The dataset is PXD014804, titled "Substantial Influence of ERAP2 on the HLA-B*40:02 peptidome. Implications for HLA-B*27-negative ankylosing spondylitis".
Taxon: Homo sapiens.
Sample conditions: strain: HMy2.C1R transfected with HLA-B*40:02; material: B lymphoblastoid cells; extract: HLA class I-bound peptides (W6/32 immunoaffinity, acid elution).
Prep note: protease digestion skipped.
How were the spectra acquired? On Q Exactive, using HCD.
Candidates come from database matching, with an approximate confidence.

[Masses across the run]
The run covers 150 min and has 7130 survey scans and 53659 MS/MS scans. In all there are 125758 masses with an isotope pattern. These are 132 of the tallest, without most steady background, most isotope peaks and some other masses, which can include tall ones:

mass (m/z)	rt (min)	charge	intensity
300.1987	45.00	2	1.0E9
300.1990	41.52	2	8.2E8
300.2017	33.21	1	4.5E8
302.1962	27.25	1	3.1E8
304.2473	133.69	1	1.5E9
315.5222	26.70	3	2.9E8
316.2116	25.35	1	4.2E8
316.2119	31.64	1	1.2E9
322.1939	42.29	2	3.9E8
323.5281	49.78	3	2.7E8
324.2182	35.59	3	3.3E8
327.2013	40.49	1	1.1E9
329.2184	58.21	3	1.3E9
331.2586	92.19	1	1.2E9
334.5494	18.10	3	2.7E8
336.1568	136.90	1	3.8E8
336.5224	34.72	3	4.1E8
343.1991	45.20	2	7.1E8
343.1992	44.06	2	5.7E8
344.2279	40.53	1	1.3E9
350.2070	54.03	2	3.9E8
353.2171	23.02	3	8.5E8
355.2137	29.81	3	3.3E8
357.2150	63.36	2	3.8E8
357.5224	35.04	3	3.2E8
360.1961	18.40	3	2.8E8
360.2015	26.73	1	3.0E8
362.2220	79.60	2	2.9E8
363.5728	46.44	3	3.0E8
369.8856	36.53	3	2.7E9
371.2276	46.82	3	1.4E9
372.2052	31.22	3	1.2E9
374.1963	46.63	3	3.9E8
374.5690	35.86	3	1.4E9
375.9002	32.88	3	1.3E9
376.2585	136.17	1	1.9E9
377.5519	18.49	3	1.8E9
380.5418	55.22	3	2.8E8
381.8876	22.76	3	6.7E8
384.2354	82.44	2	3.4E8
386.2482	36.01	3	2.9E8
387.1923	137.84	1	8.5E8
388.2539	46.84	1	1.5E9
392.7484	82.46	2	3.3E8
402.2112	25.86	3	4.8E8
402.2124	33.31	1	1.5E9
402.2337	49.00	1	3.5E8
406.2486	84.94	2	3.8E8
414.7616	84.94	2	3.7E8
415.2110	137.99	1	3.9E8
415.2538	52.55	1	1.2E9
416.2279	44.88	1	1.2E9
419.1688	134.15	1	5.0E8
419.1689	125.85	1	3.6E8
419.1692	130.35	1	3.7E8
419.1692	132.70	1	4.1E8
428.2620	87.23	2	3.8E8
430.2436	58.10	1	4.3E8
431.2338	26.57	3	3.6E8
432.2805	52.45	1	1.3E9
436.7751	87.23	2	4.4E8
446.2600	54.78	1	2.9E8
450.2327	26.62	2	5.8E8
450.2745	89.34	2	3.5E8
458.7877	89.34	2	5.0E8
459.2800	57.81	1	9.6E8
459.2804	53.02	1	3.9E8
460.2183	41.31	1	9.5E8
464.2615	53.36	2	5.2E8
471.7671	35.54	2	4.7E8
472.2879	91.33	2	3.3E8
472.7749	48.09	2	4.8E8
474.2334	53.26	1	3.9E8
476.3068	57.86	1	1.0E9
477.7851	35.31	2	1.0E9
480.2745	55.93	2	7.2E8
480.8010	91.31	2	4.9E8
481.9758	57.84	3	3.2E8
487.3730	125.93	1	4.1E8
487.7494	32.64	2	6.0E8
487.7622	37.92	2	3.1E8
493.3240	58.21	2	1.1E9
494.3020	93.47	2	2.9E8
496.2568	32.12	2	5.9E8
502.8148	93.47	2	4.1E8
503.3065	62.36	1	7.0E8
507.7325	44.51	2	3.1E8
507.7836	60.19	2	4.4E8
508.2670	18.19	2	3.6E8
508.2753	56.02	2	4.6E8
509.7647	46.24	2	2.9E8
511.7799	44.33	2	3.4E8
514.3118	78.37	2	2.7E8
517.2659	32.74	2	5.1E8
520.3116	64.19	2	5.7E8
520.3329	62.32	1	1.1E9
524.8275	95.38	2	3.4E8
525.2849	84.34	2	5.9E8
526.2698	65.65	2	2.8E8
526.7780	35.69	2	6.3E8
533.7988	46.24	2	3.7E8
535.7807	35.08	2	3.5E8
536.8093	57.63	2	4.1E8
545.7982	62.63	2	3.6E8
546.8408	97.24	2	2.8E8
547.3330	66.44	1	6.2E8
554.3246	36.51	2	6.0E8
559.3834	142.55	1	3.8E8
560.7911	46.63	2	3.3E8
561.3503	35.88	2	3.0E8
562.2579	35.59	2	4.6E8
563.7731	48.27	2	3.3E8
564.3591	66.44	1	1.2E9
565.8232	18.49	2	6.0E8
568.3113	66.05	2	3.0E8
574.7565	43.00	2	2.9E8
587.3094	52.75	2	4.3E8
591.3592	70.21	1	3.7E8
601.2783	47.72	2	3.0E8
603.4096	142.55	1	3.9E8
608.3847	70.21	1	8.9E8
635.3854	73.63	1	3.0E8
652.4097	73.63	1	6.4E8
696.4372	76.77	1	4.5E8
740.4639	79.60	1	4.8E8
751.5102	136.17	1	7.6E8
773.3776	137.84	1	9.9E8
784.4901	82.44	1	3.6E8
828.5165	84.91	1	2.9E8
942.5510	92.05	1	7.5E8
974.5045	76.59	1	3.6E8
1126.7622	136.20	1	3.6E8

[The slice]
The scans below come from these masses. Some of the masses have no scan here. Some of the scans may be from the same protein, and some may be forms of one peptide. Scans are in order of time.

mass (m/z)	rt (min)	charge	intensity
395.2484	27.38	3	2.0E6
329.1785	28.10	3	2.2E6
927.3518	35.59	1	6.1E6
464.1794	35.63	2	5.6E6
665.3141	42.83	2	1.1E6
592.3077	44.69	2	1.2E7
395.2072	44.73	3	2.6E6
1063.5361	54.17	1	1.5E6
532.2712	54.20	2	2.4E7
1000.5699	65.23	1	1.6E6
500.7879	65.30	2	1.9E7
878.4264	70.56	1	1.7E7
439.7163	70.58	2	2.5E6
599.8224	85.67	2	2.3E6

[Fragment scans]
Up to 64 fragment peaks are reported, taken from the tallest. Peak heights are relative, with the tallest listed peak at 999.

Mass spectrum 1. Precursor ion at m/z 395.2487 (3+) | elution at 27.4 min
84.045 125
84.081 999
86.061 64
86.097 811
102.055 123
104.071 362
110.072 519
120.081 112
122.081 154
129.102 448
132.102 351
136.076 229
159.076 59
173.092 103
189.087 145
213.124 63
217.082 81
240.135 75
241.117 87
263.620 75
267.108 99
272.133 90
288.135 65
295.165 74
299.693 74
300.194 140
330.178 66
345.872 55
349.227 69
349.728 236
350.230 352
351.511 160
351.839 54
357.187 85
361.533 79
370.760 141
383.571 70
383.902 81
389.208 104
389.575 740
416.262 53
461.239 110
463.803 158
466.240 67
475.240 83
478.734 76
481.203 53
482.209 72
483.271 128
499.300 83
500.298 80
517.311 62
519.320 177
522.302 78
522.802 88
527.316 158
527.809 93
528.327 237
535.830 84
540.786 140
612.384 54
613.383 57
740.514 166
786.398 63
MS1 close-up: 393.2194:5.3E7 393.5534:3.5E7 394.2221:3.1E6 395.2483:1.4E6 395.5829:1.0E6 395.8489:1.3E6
Fragment matches: 132.102 [y1] | 740.514 [y6] | 370.760 [y6++] | 463.803 [y7++] | 528.327 [y8++] | 519.320 [y8-H2O++] | 240.135 [b2-H2O] | 241.117 [b2-NH3] | 389.575 [parent-NH3+++] | 84.045 [immonium E-H2O] | 84.081 [immonium K-NH3] | 86.097 [immonium L/I] | 102.055 [immonium E]
Top hit: KEWPKRKVL
Certainty: near certain
Other possibilities: n/a
Protein: Zinc finger protein 512 (ZNF512, Q96ME7)

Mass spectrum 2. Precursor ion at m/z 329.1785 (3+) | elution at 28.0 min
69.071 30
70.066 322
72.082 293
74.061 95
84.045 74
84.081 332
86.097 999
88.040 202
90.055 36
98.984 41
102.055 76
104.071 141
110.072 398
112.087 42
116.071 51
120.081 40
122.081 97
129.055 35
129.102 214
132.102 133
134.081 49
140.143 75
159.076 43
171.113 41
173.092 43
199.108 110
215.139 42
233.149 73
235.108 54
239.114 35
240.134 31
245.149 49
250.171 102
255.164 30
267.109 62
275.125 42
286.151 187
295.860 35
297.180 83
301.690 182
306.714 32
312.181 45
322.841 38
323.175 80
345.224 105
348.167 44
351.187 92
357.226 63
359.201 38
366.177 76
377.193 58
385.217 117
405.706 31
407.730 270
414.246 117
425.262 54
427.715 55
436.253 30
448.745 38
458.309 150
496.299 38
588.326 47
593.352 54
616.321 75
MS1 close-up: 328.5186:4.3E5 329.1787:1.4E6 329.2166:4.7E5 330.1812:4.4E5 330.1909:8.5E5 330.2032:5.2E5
Fragment matches: 132.102 [y1] | 233.149 [y2] | 267.109 [b2] | 366.177 [b3] | 240.134 [b4++] | 616.321 [b5] | 377.193 [b6++] | 427.715 [b7++] | 215.139 [y2-H2O] | 348.167 [b3-H2O] | 239.114 [a2] | 588.326 [a5] | 323.175 [parent-H2O+++] | 72.082 [immonium V] | 74.061 [immonium T] | 84.045 [immonium E-H2O] | 86.097 [immonium L/I] | 102.055 [immonium E] | 110.072 [immonium H]
Top hit: HEVLHHTL
Certainty: near certain
Other possibilities: n/a
Protein: eIF-2-alpha kinase GCN2 (EIF2AK4, Q9P2K8)

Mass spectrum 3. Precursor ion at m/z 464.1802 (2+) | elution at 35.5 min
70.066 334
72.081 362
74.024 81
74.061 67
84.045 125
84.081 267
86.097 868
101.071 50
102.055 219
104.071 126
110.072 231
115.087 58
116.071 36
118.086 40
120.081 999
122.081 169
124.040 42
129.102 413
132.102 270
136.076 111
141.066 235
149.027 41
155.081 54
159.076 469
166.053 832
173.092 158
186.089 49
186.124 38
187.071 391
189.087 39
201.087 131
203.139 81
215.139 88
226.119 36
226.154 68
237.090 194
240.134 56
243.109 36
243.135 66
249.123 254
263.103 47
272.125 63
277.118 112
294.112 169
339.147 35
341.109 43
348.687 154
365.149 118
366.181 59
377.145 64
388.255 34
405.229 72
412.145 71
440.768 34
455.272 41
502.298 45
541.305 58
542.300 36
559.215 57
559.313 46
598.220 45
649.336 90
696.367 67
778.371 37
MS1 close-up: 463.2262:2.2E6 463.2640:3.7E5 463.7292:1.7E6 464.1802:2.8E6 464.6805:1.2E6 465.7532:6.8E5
Fragment matches: 166.053 [y1] | 237.090 [y2] | 294.112 [y3] | 365.149 [y4] | 187.071 [b2] | 173.092 [y2-CH4SO] | 159.076 [a2] | 243.109 [int. NAG] | 377.145 [int. FDN] | 84.045 [immonium E-H2O] | 102.055 [immonium E] | 120.081 [immonium F]
Top hit: GEFDNAGAM(+15.99)
Certainty: near certain
Other possibilities: n/a
Protein: Serine/threonine-protein phosphatase PP1-alpha catalytic subunit (PPP1CA, P62136) (or a close relative)
Likely interfering peptide: FEM(+15.99)NGKAL [z=2] - 132.102 [y1] | 203.139 [y2] | 277.118 [b2] | 388.255 [y4] | 502.298 [y5] | 649.336 [y6] | 778.371 [y7]

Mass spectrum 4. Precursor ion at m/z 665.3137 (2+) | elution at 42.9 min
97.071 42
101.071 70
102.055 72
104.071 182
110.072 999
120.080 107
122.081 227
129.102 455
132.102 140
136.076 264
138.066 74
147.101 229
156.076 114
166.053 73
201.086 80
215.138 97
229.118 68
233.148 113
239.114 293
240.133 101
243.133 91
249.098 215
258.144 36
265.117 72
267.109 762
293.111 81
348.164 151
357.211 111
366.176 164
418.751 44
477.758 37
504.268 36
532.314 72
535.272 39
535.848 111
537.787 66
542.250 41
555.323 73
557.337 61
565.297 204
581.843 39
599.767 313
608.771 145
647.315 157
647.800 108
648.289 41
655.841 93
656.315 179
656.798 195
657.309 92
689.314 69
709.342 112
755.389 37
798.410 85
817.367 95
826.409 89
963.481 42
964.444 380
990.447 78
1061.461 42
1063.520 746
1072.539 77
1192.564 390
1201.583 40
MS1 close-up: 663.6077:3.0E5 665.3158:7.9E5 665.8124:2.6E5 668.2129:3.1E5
Fragment matches: 132.102 [y1] | 689.314 [y6] | 817.367 [y7] | 964.444 [y8] | 1063.520 [y9] | 1192.564 [y10] | 267.109 [b2] | 366.176 [b3] | 542.250 [b9++] | 599.767 [b10++] | 229.118 [y2-H2O] | 249.098 [b2-H2O] | 348.164 [b3-H2O] | 239.114 [a2] | 656.315 [parent-H2O++] | 656.798 [parent-NH3++] | 101.071 [immonium Q] | 102.055 [immonium E] | 110.072 [immonium H] | 120.080 [immonium F]
Top hit: HEVFQRDGNDL
Certainty: near certain
Other possibilities: n/a
Protein: DnaJ homolog subfamily A member 2 (DNAJA2, O60884)

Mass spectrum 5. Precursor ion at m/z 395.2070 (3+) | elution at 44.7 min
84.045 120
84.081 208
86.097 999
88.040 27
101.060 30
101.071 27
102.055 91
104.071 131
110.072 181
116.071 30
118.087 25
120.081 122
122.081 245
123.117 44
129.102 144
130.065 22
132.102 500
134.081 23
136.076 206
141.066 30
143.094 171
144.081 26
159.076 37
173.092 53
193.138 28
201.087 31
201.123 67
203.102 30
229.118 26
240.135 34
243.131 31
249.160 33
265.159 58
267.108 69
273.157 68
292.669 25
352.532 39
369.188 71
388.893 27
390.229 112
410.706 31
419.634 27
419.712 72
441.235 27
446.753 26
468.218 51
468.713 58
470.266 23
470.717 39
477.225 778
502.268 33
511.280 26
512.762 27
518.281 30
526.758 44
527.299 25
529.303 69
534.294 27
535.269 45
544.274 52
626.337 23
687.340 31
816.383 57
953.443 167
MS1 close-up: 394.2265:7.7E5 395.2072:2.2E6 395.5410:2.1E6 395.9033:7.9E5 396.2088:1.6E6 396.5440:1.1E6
Fragment matches: 132.102 [y1] | 267.108 [b2] | 369.188 [b6++] | 419.712 [b7++] | 953.443 [b8] | 477.225 [b8++] | 526.758 [b9++] | 203.102 [b3-H2O++] | 410.706 [b7-H2O++] | 468.218 [b8-H2O++] | 468.713 [b8-NH3++] | 201.123 [int. SL] | 84.045 [immonium E-H2O] | 86.097 [immonium L/I] | 88.040 [immonium D] | 102.055 [immonium E] | 110.072 [immonium H]
Top hit: HERSLNTDVL
Certainty: near certain
Other possibilities: n/a
Protein: Pre-mRNA-splicing factor ATP-dependent RNA helicase PRP16 (DHX38, Q92620)

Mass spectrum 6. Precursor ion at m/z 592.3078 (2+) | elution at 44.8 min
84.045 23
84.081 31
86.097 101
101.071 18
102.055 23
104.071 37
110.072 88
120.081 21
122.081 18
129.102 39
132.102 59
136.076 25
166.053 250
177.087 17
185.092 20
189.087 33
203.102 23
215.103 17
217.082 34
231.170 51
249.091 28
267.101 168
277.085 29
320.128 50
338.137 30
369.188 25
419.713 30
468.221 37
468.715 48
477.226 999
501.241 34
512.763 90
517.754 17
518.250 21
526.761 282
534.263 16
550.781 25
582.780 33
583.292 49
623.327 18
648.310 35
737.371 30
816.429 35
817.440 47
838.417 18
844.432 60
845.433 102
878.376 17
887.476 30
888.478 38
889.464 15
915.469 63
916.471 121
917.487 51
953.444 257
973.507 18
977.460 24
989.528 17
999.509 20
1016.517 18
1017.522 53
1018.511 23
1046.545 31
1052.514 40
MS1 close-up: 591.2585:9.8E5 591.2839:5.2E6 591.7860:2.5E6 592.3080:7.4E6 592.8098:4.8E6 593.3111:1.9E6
The same neutral mass as scan 5, in a different charge state and at about the same time. The peaks in common include that scan's b6++, b7++, b8, b8++, b9++ and y1.
Fragment matches: 132.102 [y1] | 231.170 [y2] | 1046.545 [y9] | 623.327 [b5] | 737.371 [b6] | 369.188 [b6++] | 838.417 [b7] | 419.713 [b7++] | 953.444 [b8] | 477.226 [b8++] | 1052.514 [b9] | 526.761 [b9++] | 468.221 [b8-H2O++] | 468.715 [b8-NH3++] | 517.754 [b9-H2O++] | 518.250 [b9-NH3++] | 215.103 [int. DV] | 84.045 [immonium E-H2O] | 86.097 [immonium L/I] | 102.055 [immonium E] | 110.072 [immonium H]
Top hit: HERSLNTDVL
Certainty: near certain
Other possibilities: n/a
Protein: Pre-mRNA-splicing factor ATP-dependent RNA helicase PRP16 (DHX38, Q92620)
Likely interfering peptide: SEQRFPVATM(+15.99) [z=2] - 166.053 [y1] | 217.082 [b2] | 267.101 [y2] | 338.137 [y3] | 501.241 [b4] | 534.263 [y5] | 648.310 [b5] | 844.432 [b7] | 915.469 [b8] | 1016.517 [b9]

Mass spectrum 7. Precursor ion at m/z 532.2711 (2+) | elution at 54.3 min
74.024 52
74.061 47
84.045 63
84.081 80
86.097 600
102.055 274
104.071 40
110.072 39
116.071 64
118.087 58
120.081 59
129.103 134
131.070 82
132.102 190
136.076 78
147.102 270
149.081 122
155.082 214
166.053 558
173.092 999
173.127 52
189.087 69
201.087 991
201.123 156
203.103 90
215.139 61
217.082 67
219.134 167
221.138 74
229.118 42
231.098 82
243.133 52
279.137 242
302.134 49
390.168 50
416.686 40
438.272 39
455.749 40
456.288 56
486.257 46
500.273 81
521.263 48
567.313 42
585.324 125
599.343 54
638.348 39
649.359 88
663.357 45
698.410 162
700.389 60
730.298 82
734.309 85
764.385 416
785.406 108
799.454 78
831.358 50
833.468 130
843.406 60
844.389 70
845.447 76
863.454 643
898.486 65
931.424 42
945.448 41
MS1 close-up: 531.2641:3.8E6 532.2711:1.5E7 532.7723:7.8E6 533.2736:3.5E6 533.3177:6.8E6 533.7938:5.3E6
Fragment matches: 166.053 [y1] | 279.137 [y2] | 521.263 [y4] | 649.359 [y5] | 764.385 [y6] | 863.454 [y7] | 201.087 [b2] | 785.406 [b7] | 898.486 [b8] | 215.139 [y2-CH4SO] | 390.168 [y3-H2O] | 700.389 [y6-CH4SO] | 799.454 [y7-CH4SO] | 845.447 [y7-H2O] | 638.348 [b6-H2O] | 173.092 [a2] | 500.273 [parent-CH4SO++] | 201.123 [int. EV-CO] | 229.118 [int. EV] | 243.133 [int. LE] | 486.257 [int. DKLE] | 84.045 [immonium E-H2O] | 84.081 [immonium K-NH3] | 86.097 [immonium L/I] | 102.055 [immonium E]
Top hit: AEVDKLELM(+15.99)
Certainty: near certain
Other possibilities: n/a
Protein: Spindle and kinetochore-associated protein 2 (SKA2, Q8WVK7)

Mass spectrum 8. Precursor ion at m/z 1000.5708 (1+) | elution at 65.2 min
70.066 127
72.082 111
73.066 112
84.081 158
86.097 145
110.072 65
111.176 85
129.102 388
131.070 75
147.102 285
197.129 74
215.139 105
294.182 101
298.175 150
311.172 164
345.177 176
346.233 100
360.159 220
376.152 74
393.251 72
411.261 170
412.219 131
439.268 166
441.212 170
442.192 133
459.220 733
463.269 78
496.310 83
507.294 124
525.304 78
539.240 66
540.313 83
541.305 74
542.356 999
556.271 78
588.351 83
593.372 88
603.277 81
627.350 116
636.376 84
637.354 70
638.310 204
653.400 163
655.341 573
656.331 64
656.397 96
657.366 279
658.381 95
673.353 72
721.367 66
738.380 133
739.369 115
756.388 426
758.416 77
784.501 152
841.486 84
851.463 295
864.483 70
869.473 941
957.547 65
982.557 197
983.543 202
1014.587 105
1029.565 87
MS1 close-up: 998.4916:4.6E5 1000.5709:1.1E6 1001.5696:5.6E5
Fragment matches: 346.233 [y3] | 542.356 [y5] | 656.397 [y6] | 345.177 [b3] | 459.220 [b4] | 556.271 [b5] | 655.341 [b6] | 756.388 [b7] | 869.473 [b8] | 441.212 [b4-H2O] | 442.192 [b4-NH3] | 539.240 [b5-NH3] | 638.310 [b6-NH3] | 738.380 [b7-H2O] | 739.369 [b7-NH3] | 851.463 [b8-H2O] | 627.350 [a6] | 982.557 [parent-H2O] | 983.543 [parent-NH3] | 197.129 [int. PV] | 215.139 [int. TL] | 298.175 [int. PVT] | 311.172 [int. NPV] | 411.261 [int. PVTL] | 412.219 [int. NPVT] | 439.268 [int. KNPV] | 70.066 [immonium P] | 72.082 [immonium V] | 84.081 [immonium K-NH3] | 86.097 [immonium L/I]
Top hit: SEKNPVTLL
Certainty: near certain
Other possibilities: n/a
Protein: Spindle and kinetochore-associated protein 2 (SKA2, Q8WVK7)

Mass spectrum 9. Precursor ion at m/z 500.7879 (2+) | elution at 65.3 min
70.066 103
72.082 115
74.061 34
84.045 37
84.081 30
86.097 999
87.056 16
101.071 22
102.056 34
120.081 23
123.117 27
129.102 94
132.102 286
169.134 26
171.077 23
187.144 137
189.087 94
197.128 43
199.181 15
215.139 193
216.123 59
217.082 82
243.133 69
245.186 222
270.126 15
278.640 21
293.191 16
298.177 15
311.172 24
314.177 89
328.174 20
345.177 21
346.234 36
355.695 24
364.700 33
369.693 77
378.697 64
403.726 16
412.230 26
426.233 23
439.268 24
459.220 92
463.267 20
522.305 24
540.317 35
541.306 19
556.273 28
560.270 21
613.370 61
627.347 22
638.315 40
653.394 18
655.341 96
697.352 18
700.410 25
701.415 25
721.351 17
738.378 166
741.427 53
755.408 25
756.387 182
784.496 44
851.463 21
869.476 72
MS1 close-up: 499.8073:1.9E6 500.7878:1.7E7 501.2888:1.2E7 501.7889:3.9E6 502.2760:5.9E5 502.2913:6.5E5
The same neutral mass as scan 8, at another charge and at about the same time. Recurring here: scan 8's b3, b4, b5, b6, b7, b8 and y3.
Fragment matches: 132.102 [y1] | 245.186 [y2] | 346.234 [y3] | 784.496 [y7] | 217.082 [b2] | 345.177 [b3] | 459.220 [b4] | 556.273 [b5] | 278.640 [b5++] | 655.341 [b6] | 328.174 [b6++] | 756.387 [b7] | 378.697 [b7++] | 869.476 [b8] | 270.126 [b5-NH3++] | 638.315 [b6-NH3] | 738.378 [b7-H2O] | 369.693 [b7-H2O++] | 851.463 [b8-H2O] | 426.233 [b8-H2O++] | 189.087 [a2] | 627.347 [a6] | 169.134 [int. PV-CO] | 187.144 [int. TL-CO] | 197.128 [int. PV] | 215.139 [int. TL] | 298.177 [int. PVT] | 311.172 [int. NPV] | 439.268 [int. KNPV] | 70.066 [immonium P] | 72.082 [immonium V] | 74.061 [immonium T] | 84.045 [immonium E-H2O] | 84.081 [immonium K-NH3] | 86.097 [immonium L/I] | 87.056 [immonium N] | 102.056 [immonium E]
Top hit: SEKNPVTLL
Certainty: near certain
Other possibilities: n/a
Protein: Spindle and kinetochore-associated protein 2 (SKA2, Q8WVK7)

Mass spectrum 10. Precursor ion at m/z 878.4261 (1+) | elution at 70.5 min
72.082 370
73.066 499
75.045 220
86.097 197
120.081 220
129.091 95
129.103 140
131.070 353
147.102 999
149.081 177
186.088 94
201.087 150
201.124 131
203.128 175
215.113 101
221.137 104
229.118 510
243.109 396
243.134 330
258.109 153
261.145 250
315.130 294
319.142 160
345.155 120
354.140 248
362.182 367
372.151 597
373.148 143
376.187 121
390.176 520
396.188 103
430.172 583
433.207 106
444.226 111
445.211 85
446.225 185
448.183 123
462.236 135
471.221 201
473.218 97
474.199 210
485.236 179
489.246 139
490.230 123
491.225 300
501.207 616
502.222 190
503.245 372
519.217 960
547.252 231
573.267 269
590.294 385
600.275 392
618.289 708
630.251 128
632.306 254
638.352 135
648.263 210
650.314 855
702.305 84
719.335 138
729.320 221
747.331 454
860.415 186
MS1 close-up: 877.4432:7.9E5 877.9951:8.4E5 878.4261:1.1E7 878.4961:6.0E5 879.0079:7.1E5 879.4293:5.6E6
Fragment matches: 261.145 [y2] | 446.225 [y5] | 503.245 [y6] | 650.314 [y7] | 229.118 [b2] | 376.187 [b3] | 433.207 [b4] | 490.230 [b5] | 547.252 [b6] | 618.289 [b7] | 747.331 [b8] | 243.134 [y2-H2O] | 485.236 [y6-H2O] | 632.306 [y7-H2O] | 600.275 [b7-H2O] | 729.320 [b8-H2O] | 201.124 [a2] | 462.236 [a5] | 590.294 [a7] | 719.335 [a8] | 860.415 [parent-H2O] | 186.088 [int. GGA] | 243.109 [int. GGGA] | 258.109 [int. GAE] | 315.130 [int. GGAE] | 319.142 [int. FGGG] | 72.082 [immonium V] | 86.097 [immonium L/I] | 120.081 [immonium F]
Top hit: VEFGGGAEL
Certainty: near certain
Other possibilities: n/a
Protein: Ubiquitin-related modifier 1 (URM1, Q9BTM9)

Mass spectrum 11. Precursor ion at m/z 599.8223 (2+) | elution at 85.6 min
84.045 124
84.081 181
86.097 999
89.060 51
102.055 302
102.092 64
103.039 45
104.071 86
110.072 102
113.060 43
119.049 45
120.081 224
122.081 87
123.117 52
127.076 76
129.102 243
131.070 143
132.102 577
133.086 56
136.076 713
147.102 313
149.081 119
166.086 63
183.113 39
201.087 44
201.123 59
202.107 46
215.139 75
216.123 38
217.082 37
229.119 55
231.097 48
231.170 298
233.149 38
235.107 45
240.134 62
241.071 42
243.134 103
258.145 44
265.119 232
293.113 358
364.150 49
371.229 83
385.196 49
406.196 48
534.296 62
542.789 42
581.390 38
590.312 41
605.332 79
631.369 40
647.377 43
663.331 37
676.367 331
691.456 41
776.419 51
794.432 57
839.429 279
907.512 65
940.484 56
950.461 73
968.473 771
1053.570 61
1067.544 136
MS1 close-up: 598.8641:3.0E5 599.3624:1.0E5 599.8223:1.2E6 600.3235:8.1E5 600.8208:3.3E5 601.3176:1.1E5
Fragment matches: 132.102 [y1] | 231.170 [y2] | 258.145 [b2] | 371.229 [b3] | 605.332 [b5] | 676.367 [b6] | 839.429 [b7] | 968.473 [b8] | 1067.544 [b9] | 240.134 [b2-H2O] | 950.461 [b8-H2O] | 940.484 [a8] | 183.113 [int. IS-H2O] | 201.123 [int. IS] | 215.139 [int. EI-CO] | 229.119 [int. EV] | 235.107 [int. SF] | 243.134 [int. EI] | 364.150 [int. AYE] | 84.045 [immonium E-H2O] | 84.081 [immonium K-NH3] | 86.097 [immonium L/I] | 102.055 [immonium E] | 120.081 [immonium F] | 136.076 [immonium Y]
Top hit: KEISFAYEVL
Certainty: near certain
Other possibilities: n/a
Protein: DnaJ homolog subfamily A member 2 (DNAJA2, O60884)
Likely interfering peptide: YELYEKLEL [z=2] - 293.113 [b2] | 406.196 [b3] | 631.369 [y5] | 794.432 [y6] | 907.512 [y7]

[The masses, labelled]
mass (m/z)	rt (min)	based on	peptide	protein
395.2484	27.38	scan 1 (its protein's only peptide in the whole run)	KEWPKRKVL	ZNF512 (rests on one peptide)
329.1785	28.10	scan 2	HEVLHHTL	EIF2AK4
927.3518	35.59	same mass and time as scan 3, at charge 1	GEFDNAGAM(+15.99)	PPP1CA (or a close relative)
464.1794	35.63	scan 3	GEFDNAGAM(+15.99)	PPP1CA (or a close relative)
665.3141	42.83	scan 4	HEVFQRDGNDL	DNAJA2
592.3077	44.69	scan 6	HERSLNTDVL	DHX38
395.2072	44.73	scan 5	HERSLNTDVL	DHX38
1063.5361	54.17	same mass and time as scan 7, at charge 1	AEVDKLELM(+15.99)	SKA2
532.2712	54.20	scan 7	AEVDKLELM(+15.99)	SKA2
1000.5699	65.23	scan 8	SEKNPVTLL	SKA2
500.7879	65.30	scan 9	SEKNPVTLL	SKA2
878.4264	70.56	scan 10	VEFGGGAEL	URM1
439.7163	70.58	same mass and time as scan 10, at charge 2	VEFGGGAEL	URM1
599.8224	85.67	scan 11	KEISFAYEVL	DNAJA2

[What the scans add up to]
- Scans 4 and 11: 2 peptides of DnaJ homolog subfamily A member 2 (DNAJA2, O60884). These scans cover residues 48-57 and 257-267 of its 412 residues.
- Scans 7, 8 and 9: 2 peptides of Spindle and kinetochore-associated protein 2 (SKA2, Q8WVK7). These scans cover residues 3-11 and 39-47 of its 121 residues.